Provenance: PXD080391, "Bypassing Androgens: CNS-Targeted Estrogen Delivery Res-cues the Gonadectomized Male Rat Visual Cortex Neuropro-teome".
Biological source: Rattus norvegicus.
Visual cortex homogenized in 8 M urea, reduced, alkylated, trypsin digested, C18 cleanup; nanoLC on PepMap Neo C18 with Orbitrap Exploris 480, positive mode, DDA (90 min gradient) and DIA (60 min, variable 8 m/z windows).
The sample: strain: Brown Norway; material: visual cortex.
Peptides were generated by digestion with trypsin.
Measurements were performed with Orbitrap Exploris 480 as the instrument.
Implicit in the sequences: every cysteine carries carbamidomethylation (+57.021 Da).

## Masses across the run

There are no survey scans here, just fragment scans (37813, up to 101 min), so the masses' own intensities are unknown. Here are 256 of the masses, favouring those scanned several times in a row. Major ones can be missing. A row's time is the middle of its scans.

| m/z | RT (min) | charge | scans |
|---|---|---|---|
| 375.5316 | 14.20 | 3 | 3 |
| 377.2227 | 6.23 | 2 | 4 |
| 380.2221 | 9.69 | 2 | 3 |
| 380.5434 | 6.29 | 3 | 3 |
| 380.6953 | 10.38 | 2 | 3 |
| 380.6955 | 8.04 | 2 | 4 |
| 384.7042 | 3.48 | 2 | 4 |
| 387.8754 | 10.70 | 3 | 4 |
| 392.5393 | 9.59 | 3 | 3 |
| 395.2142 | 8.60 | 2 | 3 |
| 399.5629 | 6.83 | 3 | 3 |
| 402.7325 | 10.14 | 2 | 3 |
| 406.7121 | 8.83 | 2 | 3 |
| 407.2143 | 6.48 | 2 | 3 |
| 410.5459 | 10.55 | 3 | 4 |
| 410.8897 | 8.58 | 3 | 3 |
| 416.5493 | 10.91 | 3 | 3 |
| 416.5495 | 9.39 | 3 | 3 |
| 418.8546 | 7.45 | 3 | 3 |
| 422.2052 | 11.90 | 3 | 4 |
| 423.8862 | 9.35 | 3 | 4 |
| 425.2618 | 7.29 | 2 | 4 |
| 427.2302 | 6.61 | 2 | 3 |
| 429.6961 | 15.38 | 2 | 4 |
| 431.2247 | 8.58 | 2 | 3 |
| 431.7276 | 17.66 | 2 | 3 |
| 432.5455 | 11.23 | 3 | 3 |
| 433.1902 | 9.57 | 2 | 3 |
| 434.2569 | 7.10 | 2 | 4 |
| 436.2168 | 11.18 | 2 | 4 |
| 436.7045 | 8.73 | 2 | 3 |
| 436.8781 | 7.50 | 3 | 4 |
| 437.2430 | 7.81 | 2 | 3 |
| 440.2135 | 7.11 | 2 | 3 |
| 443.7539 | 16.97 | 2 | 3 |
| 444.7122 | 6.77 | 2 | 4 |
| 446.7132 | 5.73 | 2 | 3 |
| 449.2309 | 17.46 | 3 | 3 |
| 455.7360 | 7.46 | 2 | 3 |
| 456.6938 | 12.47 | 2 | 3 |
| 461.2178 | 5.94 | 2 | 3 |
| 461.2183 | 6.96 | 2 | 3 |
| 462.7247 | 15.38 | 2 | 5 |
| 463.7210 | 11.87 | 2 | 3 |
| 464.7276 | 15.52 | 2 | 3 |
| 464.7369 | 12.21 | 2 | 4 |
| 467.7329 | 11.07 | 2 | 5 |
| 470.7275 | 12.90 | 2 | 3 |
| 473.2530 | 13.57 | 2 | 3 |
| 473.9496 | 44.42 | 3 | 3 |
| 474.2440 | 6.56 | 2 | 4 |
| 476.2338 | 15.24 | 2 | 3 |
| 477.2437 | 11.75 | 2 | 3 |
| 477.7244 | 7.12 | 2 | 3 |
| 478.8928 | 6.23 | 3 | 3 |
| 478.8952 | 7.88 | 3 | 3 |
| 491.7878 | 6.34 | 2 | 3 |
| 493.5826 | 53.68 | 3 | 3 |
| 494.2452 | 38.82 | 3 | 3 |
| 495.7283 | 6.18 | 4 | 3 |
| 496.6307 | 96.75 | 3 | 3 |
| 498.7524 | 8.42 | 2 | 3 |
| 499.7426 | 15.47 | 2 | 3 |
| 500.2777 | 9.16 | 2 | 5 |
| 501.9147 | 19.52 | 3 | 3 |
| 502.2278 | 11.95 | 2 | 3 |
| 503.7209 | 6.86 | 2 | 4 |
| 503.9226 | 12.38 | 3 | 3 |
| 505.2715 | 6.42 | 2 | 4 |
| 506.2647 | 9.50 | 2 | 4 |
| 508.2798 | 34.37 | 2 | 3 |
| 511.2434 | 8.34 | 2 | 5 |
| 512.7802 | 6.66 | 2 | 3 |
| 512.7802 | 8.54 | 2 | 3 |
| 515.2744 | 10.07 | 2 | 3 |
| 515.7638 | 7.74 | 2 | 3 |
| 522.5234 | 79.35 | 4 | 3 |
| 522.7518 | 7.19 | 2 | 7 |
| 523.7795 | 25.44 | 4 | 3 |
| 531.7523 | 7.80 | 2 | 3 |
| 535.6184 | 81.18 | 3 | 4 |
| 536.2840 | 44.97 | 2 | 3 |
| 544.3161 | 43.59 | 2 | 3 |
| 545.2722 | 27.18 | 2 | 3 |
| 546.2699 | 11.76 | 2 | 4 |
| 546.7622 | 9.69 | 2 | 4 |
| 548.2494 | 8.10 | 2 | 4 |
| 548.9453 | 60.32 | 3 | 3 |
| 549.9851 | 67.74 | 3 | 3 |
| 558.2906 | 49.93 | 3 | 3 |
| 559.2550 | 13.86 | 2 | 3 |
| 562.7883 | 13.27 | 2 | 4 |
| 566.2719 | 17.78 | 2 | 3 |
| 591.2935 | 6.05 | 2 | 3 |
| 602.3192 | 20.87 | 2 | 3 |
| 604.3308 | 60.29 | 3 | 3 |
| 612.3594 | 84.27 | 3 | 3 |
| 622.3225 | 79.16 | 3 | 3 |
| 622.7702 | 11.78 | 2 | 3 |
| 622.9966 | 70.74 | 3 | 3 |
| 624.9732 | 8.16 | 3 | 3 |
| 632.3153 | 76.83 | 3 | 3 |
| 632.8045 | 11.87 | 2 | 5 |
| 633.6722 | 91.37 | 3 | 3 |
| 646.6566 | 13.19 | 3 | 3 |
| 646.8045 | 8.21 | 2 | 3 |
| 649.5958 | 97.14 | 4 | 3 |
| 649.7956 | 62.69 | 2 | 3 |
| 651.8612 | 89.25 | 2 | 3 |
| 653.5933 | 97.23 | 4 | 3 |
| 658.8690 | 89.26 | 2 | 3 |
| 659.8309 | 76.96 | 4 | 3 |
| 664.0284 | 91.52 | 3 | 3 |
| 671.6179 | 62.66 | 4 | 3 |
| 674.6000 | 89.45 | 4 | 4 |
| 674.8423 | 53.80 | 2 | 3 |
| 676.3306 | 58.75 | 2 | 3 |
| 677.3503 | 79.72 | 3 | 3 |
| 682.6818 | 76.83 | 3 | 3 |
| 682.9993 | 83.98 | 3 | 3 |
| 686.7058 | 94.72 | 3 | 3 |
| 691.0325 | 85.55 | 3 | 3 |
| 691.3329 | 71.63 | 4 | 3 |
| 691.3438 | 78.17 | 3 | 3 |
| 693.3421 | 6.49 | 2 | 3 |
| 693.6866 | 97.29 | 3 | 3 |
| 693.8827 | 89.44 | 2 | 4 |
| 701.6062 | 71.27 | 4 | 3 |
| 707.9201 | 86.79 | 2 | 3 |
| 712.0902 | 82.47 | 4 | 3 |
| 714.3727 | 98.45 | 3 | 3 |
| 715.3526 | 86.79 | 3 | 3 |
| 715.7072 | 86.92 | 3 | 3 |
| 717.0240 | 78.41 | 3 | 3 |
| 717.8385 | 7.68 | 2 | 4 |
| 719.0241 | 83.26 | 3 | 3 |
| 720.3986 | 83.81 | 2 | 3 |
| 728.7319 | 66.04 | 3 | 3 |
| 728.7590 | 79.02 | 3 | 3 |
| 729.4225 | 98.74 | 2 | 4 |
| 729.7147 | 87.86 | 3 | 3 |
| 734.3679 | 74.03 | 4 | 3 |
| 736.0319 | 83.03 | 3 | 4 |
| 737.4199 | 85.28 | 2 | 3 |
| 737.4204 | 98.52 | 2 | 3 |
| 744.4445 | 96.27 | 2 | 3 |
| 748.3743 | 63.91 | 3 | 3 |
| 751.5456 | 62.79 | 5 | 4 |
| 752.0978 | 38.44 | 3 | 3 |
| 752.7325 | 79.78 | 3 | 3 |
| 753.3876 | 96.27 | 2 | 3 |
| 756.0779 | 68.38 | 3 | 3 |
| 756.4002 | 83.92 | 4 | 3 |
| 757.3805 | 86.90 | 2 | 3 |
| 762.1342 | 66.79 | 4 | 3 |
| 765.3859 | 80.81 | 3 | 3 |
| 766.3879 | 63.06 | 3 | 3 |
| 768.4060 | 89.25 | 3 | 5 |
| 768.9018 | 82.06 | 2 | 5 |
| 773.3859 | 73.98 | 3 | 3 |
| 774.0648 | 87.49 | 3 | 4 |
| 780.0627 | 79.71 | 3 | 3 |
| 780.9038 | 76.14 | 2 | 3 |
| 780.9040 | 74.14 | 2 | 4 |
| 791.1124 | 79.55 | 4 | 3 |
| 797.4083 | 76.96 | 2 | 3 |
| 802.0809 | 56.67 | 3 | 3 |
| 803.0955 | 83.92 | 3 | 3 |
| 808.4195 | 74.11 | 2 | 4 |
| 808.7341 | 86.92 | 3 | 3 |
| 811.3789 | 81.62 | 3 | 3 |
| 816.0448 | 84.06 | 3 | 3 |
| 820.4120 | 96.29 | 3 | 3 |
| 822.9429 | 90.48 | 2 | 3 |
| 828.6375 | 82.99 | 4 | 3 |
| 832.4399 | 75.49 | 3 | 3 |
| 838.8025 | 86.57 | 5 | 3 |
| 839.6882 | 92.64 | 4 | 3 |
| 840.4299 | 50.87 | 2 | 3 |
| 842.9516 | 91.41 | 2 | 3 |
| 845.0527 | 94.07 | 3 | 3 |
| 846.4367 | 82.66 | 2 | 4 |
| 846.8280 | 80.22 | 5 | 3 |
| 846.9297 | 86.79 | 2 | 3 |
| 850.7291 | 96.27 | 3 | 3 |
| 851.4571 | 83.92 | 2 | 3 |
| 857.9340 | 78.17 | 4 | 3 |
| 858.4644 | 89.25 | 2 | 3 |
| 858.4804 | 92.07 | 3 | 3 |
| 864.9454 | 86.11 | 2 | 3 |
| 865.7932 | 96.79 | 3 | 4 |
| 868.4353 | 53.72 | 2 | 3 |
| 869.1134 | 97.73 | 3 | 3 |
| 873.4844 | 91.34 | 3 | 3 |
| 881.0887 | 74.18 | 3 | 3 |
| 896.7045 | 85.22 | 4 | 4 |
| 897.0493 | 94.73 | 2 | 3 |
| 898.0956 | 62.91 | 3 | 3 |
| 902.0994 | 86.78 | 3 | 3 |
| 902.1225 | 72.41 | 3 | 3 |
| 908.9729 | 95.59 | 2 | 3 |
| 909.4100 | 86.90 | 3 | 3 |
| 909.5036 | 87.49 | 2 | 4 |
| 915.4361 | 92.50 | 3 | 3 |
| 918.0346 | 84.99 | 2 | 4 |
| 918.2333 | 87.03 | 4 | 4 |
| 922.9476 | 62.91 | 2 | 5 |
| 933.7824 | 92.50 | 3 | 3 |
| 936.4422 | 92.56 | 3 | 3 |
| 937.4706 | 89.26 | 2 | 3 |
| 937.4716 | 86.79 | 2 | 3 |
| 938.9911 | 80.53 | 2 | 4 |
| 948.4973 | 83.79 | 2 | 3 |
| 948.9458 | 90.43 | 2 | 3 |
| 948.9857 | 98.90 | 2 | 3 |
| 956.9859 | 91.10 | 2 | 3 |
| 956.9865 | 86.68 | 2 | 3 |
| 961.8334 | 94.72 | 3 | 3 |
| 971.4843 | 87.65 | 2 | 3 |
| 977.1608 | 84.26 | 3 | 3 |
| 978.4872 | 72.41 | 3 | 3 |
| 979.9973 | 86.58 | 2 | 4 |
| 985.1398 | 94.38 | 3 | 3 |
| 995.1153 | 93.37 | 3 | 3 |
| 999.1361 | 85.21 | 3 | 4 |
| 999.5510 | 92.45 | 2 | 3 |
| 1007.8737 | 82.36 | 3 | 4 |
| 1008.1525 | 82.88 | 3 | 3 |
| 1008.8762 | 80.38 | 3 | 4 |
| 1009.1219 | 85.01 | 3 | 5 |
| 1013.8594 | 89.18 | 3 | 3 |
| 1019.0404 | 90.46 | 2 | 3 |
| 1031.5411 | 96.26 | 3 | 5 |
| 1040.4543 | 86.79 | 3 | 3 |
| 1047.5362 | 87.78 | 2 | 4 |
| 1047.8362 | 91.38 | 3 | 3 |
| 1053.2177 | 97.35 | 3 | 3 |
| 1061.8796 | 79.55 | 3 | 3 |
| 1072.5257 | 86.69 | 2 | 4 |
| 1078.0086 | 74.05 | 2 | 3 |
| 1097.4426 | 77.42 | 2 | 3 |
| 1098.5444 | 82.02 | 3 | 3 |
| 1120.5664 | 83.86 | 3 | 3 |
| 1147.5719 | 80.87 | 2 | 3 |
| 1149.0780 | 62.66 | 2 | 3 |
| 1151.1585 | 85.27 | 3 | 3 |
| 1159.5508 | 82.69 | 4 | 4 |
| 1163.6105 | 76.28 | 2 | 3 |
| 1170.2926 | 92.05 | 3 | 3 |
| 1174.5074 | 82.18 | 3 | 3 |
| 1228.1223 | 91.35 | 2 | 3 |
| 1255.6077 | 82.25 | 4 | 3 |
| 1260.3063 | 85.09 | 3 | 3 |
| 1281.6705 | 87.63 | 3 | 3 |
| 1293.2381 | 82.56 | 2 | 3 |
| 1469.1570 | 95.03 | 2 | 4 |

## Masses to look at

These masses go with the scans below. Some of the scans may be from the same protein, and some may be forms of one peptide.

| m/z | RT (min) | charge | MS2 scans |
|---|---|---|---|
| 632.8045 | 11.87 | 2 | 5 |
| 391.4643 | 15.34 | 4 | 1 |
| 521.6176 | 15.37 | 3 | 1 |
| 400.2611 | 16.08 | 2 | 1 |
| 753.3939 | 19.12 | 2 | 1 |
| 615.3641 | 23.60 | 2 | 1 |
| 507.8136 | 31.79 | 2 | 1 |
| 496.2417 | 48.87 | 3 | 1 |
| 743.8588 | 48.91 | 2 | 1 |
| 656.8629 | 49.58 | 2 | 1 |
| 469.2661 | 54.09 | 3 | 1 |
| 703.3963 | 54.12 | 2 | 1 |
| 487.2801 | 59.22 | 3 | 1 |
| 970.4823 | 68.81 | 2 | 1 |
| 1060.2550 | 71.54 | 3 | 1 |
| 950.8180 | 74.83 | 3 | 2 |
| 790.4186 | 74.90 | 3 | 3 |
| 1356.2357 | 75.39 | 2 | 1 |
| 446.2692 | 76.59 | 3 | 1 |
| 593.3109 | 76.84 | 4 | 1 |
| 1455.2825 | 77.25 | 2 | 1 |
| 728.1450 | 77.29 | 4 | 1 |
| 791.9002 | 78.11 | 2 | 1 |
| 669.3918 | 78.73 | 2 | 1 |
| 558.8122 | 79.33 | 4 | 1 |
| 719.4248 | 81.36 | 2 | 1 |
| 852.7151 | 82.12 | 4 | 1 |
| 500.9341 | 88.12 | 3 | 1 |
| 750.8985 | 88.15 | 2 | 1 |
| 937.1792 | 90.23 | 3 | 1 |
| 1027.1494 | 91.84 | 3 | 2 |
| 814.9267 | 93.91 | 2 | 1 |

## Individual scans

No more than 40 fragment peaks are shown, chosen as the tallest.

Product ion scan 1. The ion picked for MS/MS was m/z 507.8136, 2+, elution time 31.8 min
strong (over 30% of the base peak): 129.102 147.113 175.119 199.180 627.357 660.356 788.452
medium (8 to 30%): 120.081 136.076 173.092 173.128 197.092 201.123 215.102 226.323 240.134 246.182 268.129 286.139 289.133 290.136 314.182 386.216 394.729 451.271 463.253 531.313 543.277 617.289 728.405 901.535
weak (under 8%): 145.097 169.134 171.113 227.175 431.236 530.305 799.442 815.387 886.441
Possible peptides:
  LIKEGDIVK, probability 0.50
  ILKEGDLVK, probability 0.50
Leucine and isoleucine cannot be told apart here.
Protein: ATP synthase F(1) complex subunit alpha, mitochondrial (Atp5f1a, P15999) (or a close relative)
Fragments explained for the leading candidate: 129.102 y1-H2O; 147.113 y1; 199.180 a2; 227.175 b2; 246.182 y2; 286.139 int(GDI); 386.216 y7-NH3++; 394.729 y7++; 451.271 y8++; 531.313 y5; 660.356 y6; 788.452 y7; 901.535 y8

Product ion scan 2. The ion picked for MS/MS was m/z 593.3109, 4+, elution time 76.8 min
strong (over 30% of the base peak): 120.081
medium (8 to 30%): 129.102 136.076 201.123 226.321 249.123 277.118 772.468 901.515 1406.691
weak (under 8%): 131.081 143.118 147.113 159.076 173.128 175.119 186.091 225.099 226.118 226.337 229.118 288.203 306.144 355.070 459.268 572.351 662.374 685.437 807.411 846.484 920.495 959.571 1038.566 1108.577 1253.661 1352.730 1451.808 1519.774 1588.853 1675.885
Possible peptides:
  FESAFLSHVVSQHQ(deam)SLLGNIR, probability 0.98
Protein: ATP synthase F(1) complex subunit alpha, mitochondrial (Atp5f1a, P15999)
Peaks accounted for: 120.081 Imm-F; 131.081 int(SA-CO); 159.076 int(SA); 173.128 int(LS-CO); 175.119 y1; 201.123 int(LS); 225.099 int(SH); 249.123 a2; 277.118 b2; 288.203 y2; 306.144 int(SAF); 459.268 y4; 572.351 y5; 685.437 y6; 772.468 y7; 901.515 y8; 1038.566 y9; 1253.661 y11; 1352.730 y12; 1451.808 y13; 1588.853 y14; 1675.885 y15

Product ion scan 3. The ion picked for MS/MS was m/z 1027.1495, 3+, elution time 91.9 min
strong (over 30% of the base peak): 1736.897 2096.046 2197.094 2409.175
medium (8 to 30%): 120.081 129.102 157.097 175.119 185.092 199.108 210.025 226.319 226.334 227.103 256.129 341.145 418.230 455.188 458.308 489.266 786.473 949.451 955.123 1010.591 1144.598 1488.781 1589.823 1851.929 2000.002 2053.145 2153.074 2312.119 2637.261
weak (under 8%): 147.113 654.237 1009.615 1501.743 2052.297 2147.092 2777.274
Possible peptides:
  DTPENNPDTPFDFTPENYERIEAIVR, probability 0.90
Protein: NADH dehydrogenase [ubiquinone] flavoprotein 2, mitochondrial (Ndufv2, P19234)
Peaks accounted for: 120.081 Imm-F; 175.119 y1; 199.108 int(TP); 227.103 int(PE); 341.145 int(PEN); 455.188 int(PENN); 458.308 y4; 654.237 b6-NH3; 955.123 y24+++; 1488.781 y12; 1589.823 y13; 1736.897 y14; 1851.929 y15; 2096.046 y17; 2197.094 y18; 2312.119 y19; 2409.175 y20; 2637.261 y22
Apparently also in the isolation window: SPASDTYIVFGEAKIEDLSQQAQLAAAEK, charge 3, m/z 1027.52; its peaks: 147.113 y1; 185.092 b2; 256.129 b3; 418.230 y4; 489.266 y5; 1144.598 y11; 1501.743 y14; 2147.092 y20

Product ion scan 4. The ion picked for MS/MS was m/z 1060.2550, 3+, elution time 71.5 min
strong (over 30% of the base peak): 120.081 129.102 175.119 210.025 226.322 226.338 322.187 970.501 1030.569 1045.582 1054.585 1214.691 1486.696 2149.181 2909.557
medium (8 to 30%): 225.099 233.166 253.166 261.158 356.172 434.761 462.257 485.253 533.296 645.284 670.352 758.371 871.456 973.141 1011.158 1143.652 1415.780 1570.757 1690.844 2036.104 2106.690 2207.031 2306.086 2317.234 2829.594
Possible peptides:
  IRQTVNRGPGLGSTQGQTIALPAQGLIEFR, probability 0.90
Protein: Purine rich element binding protein A (Pura, A0A8I5YBE8)
Peaks accounted for: 120.081 Imm-F; 175.119 y1; 253.166 b2-NH3; 322.187 y2; 434.761 b7++; 1030.569 y9; 1054.585 precursor-NH3+++; 1143.652 y10; 1214.691 y11; 2036.104 b20; 2149.181 b21; 2909.557 y28
Apparently also in the isolation window: FLSHCLLVTLACHHPGDFTPAMHASLDK, charge 3, m/z 1059.18; its peaks: 261.158 b2; 462.257 y4; 485.253 b4; 533.296 y5; 645.284 b5; 670.352 y6; 758.371 b6; 1486.696 y14

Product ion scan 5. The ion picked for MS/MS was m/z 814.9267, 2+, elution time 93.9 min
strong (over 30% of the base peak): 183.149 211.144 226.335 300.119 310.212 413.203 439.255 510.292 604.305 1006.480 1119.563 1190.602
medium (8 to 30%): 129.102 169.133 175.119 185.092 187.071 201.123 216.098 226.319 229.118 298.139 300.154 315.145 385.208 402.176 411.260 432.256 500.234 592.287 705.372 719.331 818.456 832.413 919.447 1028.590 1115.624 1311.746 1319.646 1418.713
Possible peptides:
  VEPSSLESSPGLGRGR as its M+1 isotope, probability 0.30
  IPSLQVQDESKQEK, probability 0.20
Another sequence also explains some of the peaks.
Fragments explained for the leading candidate: 175.119 y1; 201.123 a2; 229.118 b2; 385.208 a4; 413.203 b4; 500.234 b5

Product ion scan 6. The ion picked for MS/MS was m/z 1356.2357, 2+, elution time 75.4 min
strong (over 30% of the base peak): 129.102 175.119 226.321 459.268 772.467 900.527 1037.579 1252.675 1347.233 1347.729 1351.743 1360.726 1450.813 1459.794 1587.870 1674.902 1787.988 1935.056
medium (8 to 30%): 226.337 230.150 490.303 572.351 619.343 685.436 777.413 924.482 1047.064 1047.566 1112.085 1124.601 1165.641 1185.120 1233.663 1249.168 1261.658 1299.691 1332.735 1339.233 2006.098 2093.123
Relative to scan 2, this peptide measures about 341.24 Da heavier. The peaks in common include scan 2's y1, y4, y5, y6 and y7.
Possible peptides:
  ITKFESAFLSHVVSQHQSLLGNIR, probability 0.99
Protein: ATP synthase F(1) complex subunit alpha, mitochondrial (Atp5f1a, P15999)
Peaks accounted for: 175.119 y1; 230.150 int(TK); 459.268 y4; 490.303 b4; 572.351 y5; 619.343 b5; 685.436 y6; 772.467 y7; 777.413 b7; 900.527 y8; 924.482 b8; 1047.064 y19++; 1047.566 y19++ isotope; 1124.601 b10; 1165.641 y10; 1185.120 y21++; 1233.663 a11; 1249.168 y22++; 1252.675 y11; 1261.658 b11; 1299.691 y23++; 1332.735 a12; 1347.233 precursor-H2O++; 1347.729 precursor-NH3++; 1351.743 y12; 1360.726 b12; 1450.813 y13; 1459.794 b13; 1587.870 y14; 1787.988 y16; 1935.056 y17; 2006.098 y18; 2093.123 y19

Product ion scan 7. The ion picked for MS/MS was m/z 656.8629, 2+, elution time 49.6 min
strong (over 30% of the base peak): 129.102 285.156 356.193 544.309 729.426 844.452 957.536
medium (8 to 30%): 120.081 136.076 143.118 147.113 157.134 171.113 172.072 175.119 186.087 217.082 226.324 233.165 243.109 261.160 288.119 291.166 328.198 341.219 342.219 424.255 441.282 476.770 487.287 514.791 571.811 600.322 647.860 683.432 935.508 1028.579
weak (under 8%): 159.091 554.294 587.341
Possible peptides:
  LGNAIDGKGPVGSK, probability 0.99
Protein: ATP synthase F(1) complex subunit alpha, mitochondrial (Atp5f1a, P15999)
Peaks accounted for: 129.102 y1-H2O; 143.118 a2; 147.113 y1; 171.113 b2; 172.072 int(GN); 186.087 int(NA); 243.109 int(GNA); 285.156 b3; 291.166 y3; 328.198 a4; 356.193 b4; 487.287 y5; 514.791 y11++; 544.309 y6; 571.811 y12++; 600.322 y13++; 647.860 precursor-H2O++; 729.426 y8; 844.452 y9; 957.536 y10; 1028.579 y11

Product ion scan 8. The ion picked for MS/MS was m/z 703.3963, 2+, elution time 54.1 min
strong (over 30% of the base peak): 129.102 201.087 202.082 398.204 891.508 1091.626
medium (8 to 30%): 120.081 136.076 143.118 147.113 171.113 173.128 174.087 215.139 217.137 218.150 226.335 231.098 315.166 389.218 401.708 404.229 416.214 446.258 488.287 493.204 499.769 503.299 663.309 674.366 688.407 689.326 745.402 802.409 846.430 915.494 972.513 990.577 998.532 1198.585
Possible peptides:
  NSITVPYKVWAK, probability 0.99
Protein: Purine rich element binding protein A (Pura, A0A8I5YBE8)
Peaks accounted for: 129.102 y1-H2O; 136.076 Imm-Y; 147.113 y1; 174.087 a2; 202.082 b2; 215.139 int(IT); 218.150 y2; 315.166 b3; 389.218 y6-NH3++; 398.204 b4-H2O; 404.229 y3; 416.214 b4; 446.258 y7++; 488.287 int(VPYK); 503.299 y4; 674.366 int(PYKVW); 745.402 int(PYKVWA); 891.508 y7; 990.577 y8; 1091.626 y9

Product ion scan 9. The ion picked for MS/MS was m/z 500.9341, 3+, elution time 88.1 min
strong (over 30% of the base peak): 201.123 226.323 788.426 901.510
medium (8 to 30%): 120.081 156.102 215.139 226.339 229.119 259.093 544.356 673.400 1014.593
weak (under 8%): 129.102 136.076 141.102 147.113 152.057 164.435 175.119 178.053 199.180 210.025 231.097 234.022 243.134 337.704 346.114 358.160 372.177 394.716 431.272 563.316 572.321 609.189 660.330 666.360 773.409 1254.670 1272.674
Possible peptides:
  DIEEIIDELRAGK, probability 0.99
Protein: NADH dehydrogenase [ubiquinone] flavoprotein 2, mitochondrial (Ndufv2, P19234)
Peaks accounted for: 129.102 y1-H2O; 147.113 y1; 201.123 a2; 215.139 int(IE-CO); 229.119 b2; 231.097 int(EE-CO); 243.134 int(IE); 259.093 int(EE); 358.160 b3; 372.177 int(IEE); 394.716 y7++; 431.272 y4; 544.356 y5; 563.316 y10-H2O++; 572.321 y10++; 673.400 y6; 788.426 y7; 901.510 y8; 1014.593 y9; 1254.670 y11-H2O; 1272.674 y11

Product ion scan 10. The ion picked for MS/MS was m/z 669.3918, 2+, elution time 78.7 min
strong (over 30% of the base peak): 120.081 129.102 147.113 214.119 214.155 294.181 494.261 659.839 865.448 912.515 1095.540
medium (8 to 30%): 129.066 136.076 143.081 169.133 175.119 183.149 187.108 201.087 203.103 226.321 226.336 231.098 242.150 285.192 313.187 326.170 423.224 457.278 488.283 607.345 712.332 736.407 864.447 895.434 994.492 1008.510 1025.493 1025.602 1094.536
Possible peptides:
  AAAVLPVLDLAQ(deam)R, probability 0.95
Protein: NADH dehydrogenase [ubiquinone] flavoprotein 2, mitochondrial (Ndufv2, P19234)
Peaks accounted for: 143.081 b2; 175.119 y1; 214.119 b3; 242.150 int(AAV); 285.192 a4; 313.187 b4; 488.283 y4; 912.515 y8; 1025.602 y9

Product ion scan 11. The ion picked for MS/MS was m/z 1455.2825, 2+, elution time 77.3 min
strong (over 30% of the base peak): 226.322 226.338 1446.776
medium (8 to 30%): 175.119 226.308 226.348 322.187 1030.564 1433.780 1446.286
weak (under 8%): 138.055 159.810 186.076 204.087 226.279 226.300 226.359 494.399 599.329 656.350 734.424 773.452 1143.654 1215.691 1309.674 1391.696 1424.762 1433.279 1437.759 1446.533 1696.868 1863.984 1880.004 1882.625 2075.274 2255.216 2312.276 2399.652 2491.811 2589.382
Relative to scan 4, this peptide measures about 269.19 Da lighter. The peaks in common include scan 4's y1, y2, y9 and y10. Shifted by that mass: scan 4's b21 to 1880.004 (b19 here).
Possible peptides:
  QTVNRGPGLGSTQGQTIALPAQGLIEFR, probability 0.90
Protein: Purine rich element binding protein A (Pura, A0A8I5YBE8)
Peaks accounted for: 175.119 y1; 322.187 y2; 599.329 b5; 656.350 b6; 734.424 y6; 1030.564 y9; 1143.654 y10; 1446.286 precursor-H2O++; 1446.776 precursor-NH3++; 1880.004 b19

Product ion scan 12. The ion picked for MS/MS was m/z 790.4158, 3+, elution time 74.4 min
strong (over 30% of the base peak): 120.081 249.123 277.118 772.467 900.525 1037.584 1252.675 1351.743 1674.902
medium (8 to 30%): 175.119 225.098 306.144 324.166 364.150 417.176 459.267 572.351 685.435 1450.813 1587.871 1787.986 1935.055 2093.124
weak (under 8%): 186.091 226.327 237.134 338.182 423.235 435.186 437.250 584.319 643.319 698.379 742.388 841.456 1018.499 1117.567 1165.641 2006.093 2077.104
Compared with scan 2, this peptide measures about 0.99 Da lighter. Shared peaks include that scan's b2, y1, y4, y5, y6 and y7. Moved by the same mass: scan 2's y8 to 900.525, y9 to 1037.584, y11 to 1252.675, y12 to 1351.743, y13 to 1450.813.
Possible peptides:
  FESAFLSHVVSQHQSLLGNIR, probability 0.99
Protein: ATP synthase F(1) complex subunit alpha, mitochondrial (Atp5f1a, P15999)
Peaks accounted for: 120.081 Imm-F; 175.119 y1; 225.098 int(SH); 237.134 int(HV); 249.123 a2; 277.118 b2; 306.144 int(SAF); 324.166 int(SHV); 338.182 int(LSH); 364.150 b3; 417.176 b4-H2O; 423.235 int(SHVV); 435.186 b4; 437.250 int(LSHV); 459.267 y4; 572.351 y5; 685.435 y6; 698.379 y19+++; 772.467 y7; 900.525 y8; 1018.499 b9; 1037.584 y9; 1117.567 b10; 1165.641 y10; 1252.675 y11; 1351.743 y12; 1450.813 y13; 1587.871 y14; 1674.902 y15; 1787.986 y16; 1935.055 y17; 2006.093 y18; 2093.124 y19

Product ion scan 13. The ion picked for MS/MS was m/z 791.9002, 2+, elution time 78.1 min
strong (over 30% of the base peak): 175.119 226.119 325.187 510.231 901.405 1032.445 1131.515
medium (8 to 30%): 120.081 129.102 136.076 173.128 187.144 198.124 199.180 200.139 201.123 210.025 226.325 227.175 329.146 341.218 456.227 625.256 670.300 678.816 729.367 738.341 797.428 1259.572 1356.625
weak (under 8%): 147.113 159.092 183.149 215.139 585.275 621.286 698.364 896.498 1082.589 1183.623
Possible peptides:
  LLPQVMYLDGYDR, probability 0.99
Protein: Acidic leucine-rich nuclear phosphoprotein 32 family member A (Anp32a, P49911)
Peaks accounted for: 136.076 Imm-Y; 175.119 y1; 198.124 int(PQ-CO); 199.180 a2; 226.119 int(PQ); 227.175 b2; 325.187 int(PQV); 456.227 int(PQVM); 510.231 y4; 621.286 y10-H2O++; 625.256 y5; 670.300 y11-NH3++; 678.816 y11++; 738.341 y6; 901.405 y7; 1032.445 y8; 1131.515 y9; 1259.572 y10; 1356.625 y11

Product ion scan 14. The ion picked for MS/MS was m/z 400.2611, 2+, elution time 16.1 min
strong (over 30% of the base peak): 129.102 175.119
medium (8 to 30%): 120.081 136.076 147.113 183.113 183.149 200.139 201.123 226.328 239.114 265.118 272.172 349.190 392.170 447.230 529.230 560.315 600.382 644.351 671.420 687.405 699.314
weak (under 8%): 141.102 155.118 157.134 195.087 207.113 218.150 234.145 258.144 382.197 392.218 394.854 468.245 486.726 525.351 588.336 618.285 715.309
Possible peptides:
  KAQLLAR, probability 0.65
  KALQALR, probability 0.25
Another sequence also explains some of the peaks.
Protein: E3 ubiquitin-protein ligase TRIM9 (Trim9, Q91ZY8), if the peptide is right
Fragments explained for the leading candidate: 175.119 y1; 183.113 b2-NH3; 200.139 b2; 600.382 y5; 671.420 y6

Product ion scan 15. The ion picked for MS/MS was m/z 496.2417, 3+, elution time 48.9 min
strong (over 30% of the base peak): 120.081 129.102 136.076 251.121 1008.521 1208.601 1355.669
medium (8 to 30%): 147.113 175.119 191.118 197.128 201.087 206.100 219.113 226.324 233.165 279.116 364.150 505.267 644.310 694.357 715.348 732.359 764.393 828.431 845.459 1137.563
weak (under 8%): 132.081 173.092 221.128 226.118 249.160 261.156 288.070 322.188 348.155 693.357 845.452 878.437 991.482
Possible peptides:
  MFAEYLASENRR, probability 0.99
Protein: Coatomer subunit epsilon (Cope, A6KA59)
Peaks accounted for: 120.081 Imm-F; 136.076 Imm-Y; 173.092 int(AE-CO); 175.119 y1; 191.118 int(FA-CO); 201.087 int(AE); 219.113 int(FA); 251.121 a2; 279.116 b2; 348.155 int(FAE); 364.150 int(AEY); 644.310 y5-NH3; 715.348 y6-NH3; 828.431 y7-NH3; 845.459 y7; 1008.521 y8; 1137.563 y9; 1208.601 y10; 1355.669 y11

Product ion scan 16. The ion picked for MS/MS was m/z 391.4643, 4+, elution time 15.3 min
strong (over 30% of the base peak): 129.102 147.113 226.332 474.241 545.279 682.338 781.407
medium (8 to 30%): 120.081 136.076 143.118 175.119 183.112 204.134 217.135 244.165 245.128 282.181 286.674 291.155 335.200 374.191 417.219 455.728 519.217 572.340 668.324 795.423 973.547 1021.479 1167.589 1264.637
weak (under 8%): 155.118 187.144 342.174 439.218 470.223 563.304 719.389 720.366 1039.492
Possible peptides:
  KAVPKEDIHAGGGGAR, probability 0.99
Protein: Heterogeneous nuclear ribonucleoprotein A0 (Hnrnpa0, A0ABK0LU98)
Peaks accounted for: 175.119 y1; 183.112 b2-NH3; 282.181 b3-NH3; 417.219 y5; 455.728 y10++; 470.223 int(PKED); 474.241 y6; 545.279 y7; 682.338 y8; 720.366 int(PKEDIH); 795.423 y9; 1021.479 y11-H2O; 1039.492 y11; 1167.589 y12; 1264.637 y13

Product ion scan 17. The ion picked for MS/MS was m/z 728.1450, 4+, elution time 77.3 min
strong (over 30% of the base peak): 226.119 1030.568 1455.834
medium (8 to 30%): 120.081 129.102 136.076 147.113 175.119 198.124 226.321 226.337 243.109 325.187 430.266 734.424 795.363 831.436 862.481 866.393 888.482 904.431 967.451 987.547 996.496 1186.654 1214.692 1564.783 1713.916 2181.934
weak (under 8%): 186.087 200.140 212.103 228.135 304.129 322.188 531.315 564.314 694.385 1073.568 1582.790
Same neutral mass as scan 11, in a different charge state and at about the same time. Recurring here: scan 11's y1, y2, y6 and y9.
Possible peptides:
  QTVNRGPGLGSTQGQTIALPAQGLIEFR, probability 0.90
Protein: Purine rich element binding protein A (Pura, A0A8I5YBE8)
Peaks accounted for: 120.081 Imm-F; 175.119 y1; 212.103 b2-H2O; 226.119 y3++; 228.135 int(GLG); 322.188 y2; 325.187 int(GPGL); 564.314 y4; 734.424 y6; 862.481 y7; 1030.568 y9; 1214.692 y11; 1564.783 b16-H2O; 1582.790 b16
Apparently also in the isolation window: VDHESLNATPQVAMQVLEIHYTPSVK, charge 4, m/z 727.37; its peaks: 147.113 y1; 430.266 y4; 531.315 y5; 795.363 b7; 831.436 y7; 967.451 b9; 1073.568 y9; 1186.654 y10

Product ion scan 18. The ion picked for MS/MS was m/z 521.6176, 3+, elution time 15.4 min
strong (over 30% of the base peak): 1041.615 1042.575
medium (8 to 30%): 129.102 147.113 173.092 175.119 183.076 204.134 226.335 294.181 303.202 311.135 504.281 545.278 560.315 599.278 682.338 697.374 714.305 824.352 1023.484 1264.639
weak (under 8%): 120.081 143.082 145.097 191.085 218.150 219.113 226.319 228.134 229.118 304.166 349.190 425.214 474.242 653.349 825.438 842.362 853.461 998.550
The same neutral mass as scan 16, at another charge and at about the same time. The peaks in common include scan 16's y1, y6, y7, y8 and y13.
Possible peptides:
  KAVPKEDIHAGGGGAR, probability 0.90
Protein: Heterogeneous nuclear ribonucleoprotein A0 (Hnrnpa0, A0ABK0LU98)
Peaks accounted for: 175.119 y1; 474.242 y6; 545.278 y7; 682.338 y8; 1264.639 y13
Apparently also in the isolation window: EAQDSSSYR, charge 2, m/z 521.73; its peaks: 425.214 y3; 599.278 y5; 714.305 y6; 842.362 y7

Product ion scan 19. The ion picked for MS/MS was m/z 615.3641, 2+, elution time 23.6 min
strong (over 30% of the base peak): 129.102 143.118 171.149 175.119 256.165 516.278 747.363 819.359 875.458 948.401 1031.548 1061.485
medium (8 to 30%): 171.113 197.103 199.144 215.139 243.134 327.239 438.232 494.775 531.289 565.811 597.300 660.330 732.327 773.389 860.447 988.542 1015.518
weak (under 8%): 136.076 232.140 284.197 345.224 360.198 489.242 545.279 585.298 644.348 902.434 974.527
Possible peptides:
  LKKLELSENR, probability 0.85
Protein: Acidic leucine-rich nuclear phosphoprotein 32 family member A (Anp32a, P49911) (or a close relative)
Peaks accounted for: 175.119 y1; 494.775 y8++; 747.363 y6; 860.447 y7; 988.542 y8
Apparently also in the isolation window: AVIESDQEQGR, charge 2, m/z 616.30; its peaks: 171.113 b2; 232.140 y2; 284.197 b3; 360.198 y3; 489.242 y4; 732.327 y6; 819.359 y7; 948.401 y8; 1061.485 y9

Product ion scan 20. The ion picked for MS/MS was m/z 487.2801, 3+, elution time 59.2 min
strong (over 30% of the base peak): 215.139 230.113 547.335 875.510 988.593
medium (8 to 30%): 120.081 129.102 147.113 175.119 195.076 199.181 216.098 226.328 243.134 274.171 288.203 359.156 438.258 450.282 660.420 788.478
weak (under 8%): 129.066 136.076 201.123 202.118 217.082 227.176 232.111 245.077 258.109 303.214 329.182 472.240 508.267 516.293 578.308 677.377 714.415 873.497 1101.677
Possible peptides:
  TQEILSQLPFKR, probability 0.99
Protein: Glutaredoxin-1 (Glrx, Q9ESH6)
Peaks accounted for: 120.081 Imm-F; 175.119 y1; 199.181 int(IL-CO); 201.123 int(LS); 202.118 a2; 215.139 int(EI-CO); 216.098 int(SQ); 227.176 int(IL); 230.113 b2; 243.134 int(EI); 258.109 int(QE); 274.171 y4++; 303.214 y2; 329.182 int(LSQ); 359.156 b3; 438.258 y7++; 450.282 y3; 472.240 b4; 547.335 y4; 660.420 y5; 788.478 y6; 875.510 y7; 988.593 y8; 1101.677 y9

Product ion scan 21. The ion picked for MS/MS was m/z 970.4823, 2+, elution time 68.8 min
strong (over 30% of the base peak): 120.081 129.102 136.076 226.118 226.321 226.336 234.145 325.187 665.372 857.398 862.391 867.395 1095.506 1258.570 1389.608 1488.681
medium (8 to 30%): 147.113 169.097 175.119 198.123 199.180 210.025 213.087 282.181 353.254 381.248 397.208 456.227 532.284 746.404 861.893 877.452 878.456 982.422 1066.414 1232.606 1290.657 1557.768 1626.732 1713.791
Compared with scan 13, this peptide measures about 357.16 Da heavier. Moved by the same mass: that scan's y1 to 532.284 (y4 here), y4 to 867.395 (y7 here), y5 to 982.422 (y8 here), y6 to 1095.506 (y9 here), y7 to 1258.570 (y10 here).
Possible peptides:
  LLPQVMYLDGYDRDNK, probability 0.99
Protein: Acidic leucine-rich nuclear phosphoprotein 32 family member A (Anp32a, P49911)
Peaks accounted for: 129.102 y1-H2O; 136.076 Imm-Y; 147.113 y1; 199.180 a2; 325.187 int(PQV); 456.227 int(PQVM); 532.284 y4; 665.372 b6-NH3; 857.398 y14++; 867.395 y7; 982.422 y8; 1095.506 y9; 1258.570 y10; 1389.608 y11; 1488.681 y12; 1713.791 y14

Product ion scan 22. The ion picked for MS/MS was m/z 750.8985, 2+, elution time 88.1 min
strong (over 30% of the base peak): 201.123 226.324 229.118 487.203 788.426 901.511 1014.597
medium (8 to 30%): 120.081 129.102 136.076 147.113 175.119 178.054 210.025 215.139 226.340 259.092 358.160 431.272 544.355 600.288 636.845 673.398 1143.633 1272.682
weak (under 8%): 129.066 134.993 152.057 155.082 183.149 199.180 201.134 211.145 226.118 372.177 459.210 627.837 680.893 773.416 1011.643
Same neutral mass as scan 9, in a different charge state and at about the same time. Recurring here: scan 9's y1, y4, y5, y6, y7, y8, y9 and y11.
Possible peptides:
  DIEEIIDELRAGK, probability 0.99
Protein: NADH dehydrogenase [ubiquinone] flavoprotein 2, mitochondrial (Ndufv2, P19234)
Peaks accounted for: 129.066 int(AG); 129.102 y1-H2O; 147.113 y1; 201.123 a2; 229.118 b2; 259.092 int(EE); 358.160 b3; 372.177 int(IEE); 431.272 y4; 459.210 a4; 487.203 b4; 544.355 y5; 600.288 b5; 627.837 y11-H2O++; 636.845 y11++; 673.398 y6; 788.426 y7; 901.511 y8; 1014.597 y9; 1143.633 y10; 1272.682 y11

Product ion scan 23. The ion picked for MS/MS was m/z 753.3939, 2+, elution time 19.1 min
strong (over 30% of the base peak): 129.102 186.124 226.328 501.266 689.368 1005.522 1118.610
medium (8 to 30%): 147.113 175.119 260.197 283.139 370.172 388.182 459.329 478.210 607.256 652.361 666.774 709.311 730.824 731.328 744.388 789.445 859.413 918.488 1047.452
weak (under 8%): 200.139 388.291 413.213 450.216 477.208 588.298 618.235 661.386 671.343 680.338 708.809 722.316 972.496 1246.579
Possible peptides:
  SDGKISEQSDAKLK, probability 0.99
Protein: ATP synthase F(1) complex subunit alpha, mitochondrial (Atp5f1a, P15999)
Peaks accounted for: 129.102 y1-H2O; 147.113 y1; 186.124 int(GK); 200.139 int(AK); 260.197 y2; 370.172 b4-H2O; 388.182 b4; 388.291 y3; 459.329 y4; 501.266 b5; 588.298 b6; 652.361 y12++; 661.386 y6; 680.338 b13++; 744.388 precursor-H2O++; 789.445 y7; 918.488 y8; 1005.522 y9; 1047.452 b10; 1118.610 y10; 1246.579 b12

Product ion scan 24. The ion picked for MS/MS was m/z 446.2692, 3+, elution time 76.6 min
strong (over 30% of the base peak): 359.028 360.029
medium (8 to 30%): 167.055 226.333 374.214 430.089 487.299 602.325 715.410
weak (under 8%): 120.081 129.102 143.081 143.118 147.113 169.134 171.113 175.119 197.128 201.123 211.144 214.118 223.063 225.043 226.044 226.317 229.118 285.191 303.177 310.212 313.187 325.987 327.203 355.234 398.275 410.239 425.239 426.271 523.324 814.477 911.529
Relative to scan 10, this peptide measures about 0.98 Da lighter. Shared peaks include scan 10's b2, b3, b4 and y1. Moved by the same mass: that scan's y4 to 487.299, y8 to 911.529.
Possible peptides:
  AAAVLPVLDLAQR, probability 0.99
Protein: NADH dehydrogenase [ubiquinone] flavoprotein 2, mitochondrial (Ndufv2, P19234)
Peaks accounted for: 143.081 b2; 175.119 y1; 214.118 b3; 285.191 a4; 303.177 y2; 310.212 int(VLP); 313.187 b4; 355.234 int(AAVL); 374.214 y3; 398.275 a5; 425.239 int(PVLD); 426.271 b5; 487.299 y4; 523.324 b6; 602.325 y5; 715.410 y6; 814.477 y7; 911.529 y8

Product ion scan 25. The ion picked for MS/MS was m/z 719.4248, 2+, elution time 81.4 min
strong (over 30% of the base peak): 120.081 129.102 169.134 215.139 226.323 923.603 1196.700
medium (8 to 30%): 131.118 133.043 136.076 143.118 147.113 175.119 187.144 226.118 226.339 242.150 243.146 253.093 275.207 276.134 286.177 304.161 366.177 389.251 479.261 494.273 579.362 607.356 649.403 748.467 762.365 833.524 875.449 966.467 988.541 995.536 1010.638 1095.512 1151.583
Possible peptides:
  LQGESPLLQALIR, probability 0.90
Protein: Nuclear receptor interacting protein 2 (Nrip2, A0A8I6APM8)
Peaks accounted for: 175.119 y1; 242.150 b2; 923.603 y8; 1010.638 y9; 1196.700 y11

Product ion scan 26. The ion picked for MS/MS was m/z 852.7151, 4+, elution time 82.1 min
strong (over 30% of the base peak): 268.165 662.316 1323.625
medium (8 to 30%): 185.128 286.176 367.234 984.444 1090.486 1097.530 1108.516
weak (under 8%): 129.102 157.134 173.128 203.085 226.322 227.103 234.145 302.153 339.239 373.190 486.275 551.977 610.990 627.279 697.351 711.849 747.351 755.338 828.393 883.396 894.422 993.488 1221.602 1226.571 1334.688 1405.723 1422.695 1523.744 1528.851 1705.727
Possible peptides:
  QTVNRGPGLGSTQGQTIALPAQGLIEFRDALAK, probability 0.60
Protein: Purine rich element binding protein A (Pura, A0A8I5YBE8), if the peptide is right
Peaks accounted for: 129.102 y1-H2O; 1528.851 y14

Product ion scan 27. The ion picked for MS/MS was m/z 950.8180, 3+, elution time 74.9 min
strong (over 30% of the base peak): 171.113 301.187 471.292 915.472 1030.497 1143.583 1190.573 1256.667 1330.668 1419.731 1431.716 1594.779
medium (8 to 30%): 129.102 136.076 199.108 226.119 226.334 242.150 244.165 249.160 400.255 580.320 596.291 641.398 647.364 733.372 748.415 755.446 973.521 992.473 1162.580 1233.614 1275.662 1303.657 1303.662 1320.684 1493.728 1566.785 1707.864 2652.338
Possible peptides:
  TPPQRPAPQGCLQYILDCNGIAVGPK, probability 0.99
Protein: Synapsin-2 (Syn2, A6IKY0)
Peaks accounted for: 129.102 y1-H2O; 136.076 Imm-Y; 171.113 a2; 199.108 b2; 226.119 int(PQ); 242.150 int(LQ); 244.165 y2; 301.187 y3; 400.255 y4; 471.292 y5; 580.320 b5; 641.398 y7; 647.364 int(PPQRPA); 748.415 b7; 755.446 y8; 915.472 y9; 973.521 b9; 1030.497 y10; 1143.583 y11; 1162.580 a11; 1190.573 b11; 1256.667 y12; 1275.662 a12; 1303.657 b12; 1419.731 y13; 1431.716 b13; 1566.785 a14; 1594.779 b14; 1707.864 b15; 2652.338 y24

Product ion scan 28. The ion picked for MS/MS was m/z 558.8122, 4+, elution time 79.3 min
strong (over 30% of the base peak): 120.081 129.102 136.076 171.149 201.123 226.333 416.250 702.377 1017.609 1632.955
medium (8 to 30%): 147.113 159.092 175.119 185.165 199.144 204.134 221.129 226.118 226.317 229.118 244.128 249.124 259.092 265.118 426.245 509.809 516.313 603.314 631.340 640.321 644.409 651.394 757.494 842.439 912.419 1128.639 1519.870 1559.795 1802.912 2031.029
Compared with scan 22, this peptide measures about 731.44 Da heavier. Shared peaks include that scan's b2. Shifted by that mass: scan 22's y7 to 1519.870 (y14 here), y8 to 1632.955 (y15 here).
Possible peptides:
  DIEEIIDELRAGKVPKPGPR, probability 0.90
Protein: NADH dehydrogenase [ubiquinone] flavoprotein 2, mitochondrial (Ndufv2, P19234)
Peaks accounted for: 175.119 y1; 201.123 a2; 229.118 b2; 426.245 y4; 651.394 y6; 1519.870 y14; 1632.955 y15
Apparently also in the isolation window: TPIGSFLGSLASQPATK, charge 3, m/z 558.97; its peaks: 147.113 y1; 416.250 y4; 603.314 b6; 631.340 y6; 702.377 y7

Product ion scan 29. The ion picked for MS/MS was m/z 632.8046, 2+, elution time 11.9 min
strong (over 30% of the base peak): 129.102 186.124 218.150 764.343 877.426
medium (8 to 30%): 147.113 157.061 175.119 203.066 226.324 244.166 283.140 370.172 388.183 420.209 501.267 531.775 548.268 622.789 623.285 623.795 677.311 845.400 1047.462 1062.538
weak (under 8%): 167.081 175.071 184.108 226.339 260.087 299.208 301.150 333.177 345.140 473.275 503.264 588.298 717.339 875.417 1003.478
Compared with scan 23, the neutral mass is about 241.18 Da lighter. Shared peaks include that scan's b4, b5, b6, b10 and y1. Shifted by that mass: scan 23's y4 to 218.150 (y2 here), y6 to 420.209 (y4 here), y7 to 548.268 (y5 here), y8 to 677.311 (y6 here), y9 to 764.343 (y7 here).
Possible peptides:
  SDGKISEQSDAK, probability 0.99
Protein: ATP synthase F(1) complex subunit alpha, mitochondrial (Atp5f1a, P15999)
Peaks accounted for: 129.102 y1-H2O; 147.113 y1; 175.071 a2; 186.124 int(GK); 203.066 b2; 218.150 y2; 260.087 b3; 299.208 int(GKI); 301.150 int(DGK); 333.177 y3; 345.140 int(SEQ); 370.172 b4-H2O; 388.183 b4; 420.209 y4; 473.275 a5; 501.267 b5; 503.264 y9++; 531.775 y10++; 548.268 y5; 588.298 b6; 623.795 precursor-H2O++; 677.311 y6; 717.339 b7; 764.343 y7; 845.400 b8; 877.426 y8; 1047.462 b10; 1062.538 y10

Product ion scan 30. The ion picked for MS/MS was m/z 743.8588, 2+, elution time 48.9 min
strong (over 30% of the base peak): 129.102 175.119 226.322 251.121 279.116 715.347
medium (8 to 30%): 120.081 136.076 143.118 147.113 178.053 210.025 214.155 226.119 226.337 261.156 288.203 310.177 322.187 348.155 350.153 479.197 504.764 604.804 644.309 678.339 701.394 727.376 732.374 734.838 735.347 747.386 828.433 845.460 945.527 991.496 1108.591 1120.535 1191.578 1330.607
Same neutral mass as scan 15, at another charge and at about the same time. Shared peaks include that scan's b2, y1 and y7.
Possible peptides:
  MFAEYLASENRR, probability 0.99
Protein: Coatomer subunit epsilon (Cope, A6KA59)
Peaks accounted for: 120.081 Imm-F; 136.076 Imm-Y; 175.119 y1; 251.121 a2; 279.116 b2; 348.155 int(FAE); 350.153 b3; 479.197 b4; 504.764 y8++; 604.804 y10++; 644.309 y5-NH3; 678.339 y11++; 715.347 y6-NH3; 732.374 y6; 735.347 precursor-NH3++; 828.433 y7-NH3; 845.460 y7; 991.496 y8-NH3; 1120.535 y9-NH3; 1191.578 y10-NH3

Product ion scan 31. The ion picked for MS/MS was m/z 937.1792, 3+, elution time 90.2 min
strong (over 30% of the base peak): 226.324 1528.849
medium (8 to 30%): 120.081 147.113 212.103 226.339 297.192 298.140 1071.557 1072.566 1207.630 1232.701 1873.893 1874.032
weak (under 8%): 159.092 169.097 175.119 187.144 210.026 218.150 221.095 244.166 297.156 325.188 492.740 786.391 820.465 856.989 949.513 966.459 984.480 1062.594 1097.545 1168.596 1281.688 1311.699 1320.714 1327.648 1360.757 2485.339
Possible peptides:
  GPGLGSTQGQTIALPAQGLIEFRDALAK, probability 0.90
Protein: Purine rich element binding protein A (Pura, A0A8I5YBE8)
Peaks accounted for: 120.081 Imm-F; 147.113 y1; 212.103 b3; 218.150 y2; 297.156 int(PAQ); 297.192 a4; 325.188 b4; 820.465 y7; 856.989 y16++; 949.513 y8; 966.459 b11-H2O; 984.480 b11; 1062.594 y9; 1168.596 b13; 1232.701 y11; 1281.688 b14; 1360.757 y12; 1528.849 y14; 2485.339 y24

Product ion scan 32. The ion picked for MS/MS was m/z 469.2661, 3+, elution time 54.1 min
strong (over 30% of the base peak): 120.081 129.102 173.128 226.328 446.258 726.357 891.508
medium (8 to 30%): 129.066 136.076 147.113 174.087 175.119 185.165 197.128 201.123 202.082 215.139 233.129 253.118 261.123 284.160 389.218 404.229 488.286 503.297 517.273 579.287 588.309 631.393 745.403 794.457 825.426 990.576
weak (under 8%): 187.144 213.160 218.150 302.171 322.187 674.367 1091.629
The same neutral mass as scan 8, at another charge and at about the same time. Recurring here: that scan's y1, y2, y3, y4, y7, y7++, y8 and y9.
Possible peptides:
  NSITVPYKVWAK, probability 0.99
Protein: Purine rich element binding protein A (Pura, A0A8I5YBE8)
Peaks accounted for: 129.102 y1-H2O; 136.076 Imm-Y; 147.113 y1; 174.087 a2; 187.144 int(IT-CO); 197.128 int(VP); 201.123 y2-NH3; 202.082 b2; 215.139 int(IT); 218.150 y2; 233.129 int(PY-CO); 261.123 int(PY); 284.160 int(SIT-H2O); 302.171 int(SIT); 389.218 y6-NH3++; 404.229 y3; 446.258 y7++; 488.286 int(VPYK); 503.297 y4; 631.393 y5; 674.367 int(PYKVW); 745.403 int(PYKVWA); 794.457 y6; 891.508 y7; 990.576 y8; 1091.629 y9

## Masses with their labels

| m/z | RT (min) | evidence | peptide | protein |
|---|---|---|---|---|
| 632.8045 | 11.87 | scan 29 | SDGKISEQSDAK | Atp5f1a |
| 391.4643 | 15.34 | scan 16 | KAVPKEDIHAGGGGAR | Hnrnpa0 |
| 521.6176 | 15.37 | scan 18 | KAVPKEDIHAGGGGAR | Hnrnpa0 |
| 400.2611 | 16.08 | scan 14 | KAQLLAR (uncertain) | Trim9, if the peptide is right |
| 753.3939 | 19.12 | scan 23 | SDGKISEQSDAKLK | Atp5f1a |
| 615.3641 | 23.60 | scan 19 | LKKLELSENR | Anp32a (or a close relative) |
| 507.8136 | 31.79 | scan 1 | LIKEGDIVK (I or L uncertain) | Atp5f1a (or a close relative) |
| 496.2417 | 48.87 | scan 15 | MFAEYLASENRR | Cope |
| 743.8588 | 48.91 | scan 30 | MFAEYLASENRR | Cope |
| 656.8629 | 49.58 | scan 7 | LGNAIDGKGPVGSK | Atp5f1a |
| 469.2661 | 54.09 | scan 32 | NSITVPYKVWAK | Pura |
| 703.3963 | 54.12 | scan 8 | NSITVPYKVWAK | Pura |
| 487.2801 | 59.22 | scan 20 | TQEILSQLPFKR | Glrx |
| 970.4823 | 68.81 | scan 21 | LLPQVMYLDGYDRDNK | Anp32a |
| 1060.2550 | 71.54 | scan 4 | IRQTVNRGPGLGSTQGQTIALPAQGLIEFR | Pura |
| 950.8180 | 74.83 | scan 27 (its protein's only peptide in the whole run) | TPPQRPAPQGCLQYILDCNGIAVGPK | Syn2 (rests on one peptide) |
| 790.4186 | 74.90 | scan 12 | FESAFLSHVVSQHQSLLGNIR | Atp5f1a |
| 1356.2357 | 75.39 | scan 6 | ITKFESAFLSHVVSQHQSLLGNIR | Atp5f1a |
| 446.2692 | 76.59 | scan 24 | AAAVLPVLDLAQR | Ndufv2 |
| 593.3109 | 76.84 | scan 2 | FESAFLSHVVSQHQ(deam)SLLGNIR | Atp5f1a |
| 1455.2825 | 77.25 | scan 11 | QTVNRGPGLGSTQGQTIALPAQGLIEFR | Pura |
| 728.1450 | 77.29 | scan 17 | QTVNRGPGLGSTQGQTIALPAQGLIEFR | Pura |
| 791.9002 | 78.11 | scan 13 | LLPQVMYLDGYDR | Anp32a |
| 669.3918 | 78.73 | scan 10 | AAAVLPVLDLAQ(deam)R | Ndufv2 |
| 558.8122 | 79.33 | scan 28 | DIEEIIDELRAGKVPKPGPR | Ndufv2 |
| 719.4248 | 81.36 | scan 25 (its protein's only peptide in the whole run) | LQGESPLLQALIR | Nrip2 (rests on one peptide) |
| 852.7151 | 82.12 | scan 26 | QTVNRGPGLGSTQGQTIALPAQGLIEFRDALAK (uncertain) | Pura, if the peptide is right |
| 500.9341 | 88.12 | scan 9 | DIEEIIDELRAGK | Ndufv2 |
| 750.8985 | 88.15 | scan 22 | DIEEIIDELRAGK | Ndufv2 |
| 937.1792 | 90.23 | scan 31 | GPGLGSTQGQTIALPAQGLIEFRDALAK | Pura |
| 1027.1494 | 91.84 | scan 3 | DTPENNPDTPFDFTPENYERIEAIVR | Ndufv2 |
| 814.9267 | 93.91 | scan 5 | VEPSSLESSPGLGRGR as its M+1 isotope (only a guess) | - |

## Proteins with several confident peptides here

- Scans 1, 2, 6, 7, 12, 23 and 29: 6 peptides of ATP synthase F(1) complex subunit alpha, mitochondrial (Atp5f1a, P15999). These scans cover residues 124-132, 154-167 and 504-541 of its 553 residues. 1 of the peptides could also come from a close relative.
- Scans 3, 9, 10, 22, 24 and 28: 4 peptides of NADH dehydrogenase [ubiquinone] flavoprotein 2, mitochondrial (Ndufv2, P19234). These scans cover residues 42-67, 75-87 and 199-218 of its 248 residues.
- Scans 4, 8, 11, 17, 31 and 32: 4 peptides of Purine rich element binding protein A (Pura, A0A8I5YBE8). These scans cover residues 169-203 and 254-265 of its 321 residues. Scan 26 may belong here too.
- Scans 13, 19 and 21: 3 peptides of Acidic leucine-rich nuclear phosphoprotein 32 family member A (Anp32a, P49911). These scans cover residues 66-75 and 138-153 of its 247 residues. 1 of the peptides could also come from a close relative.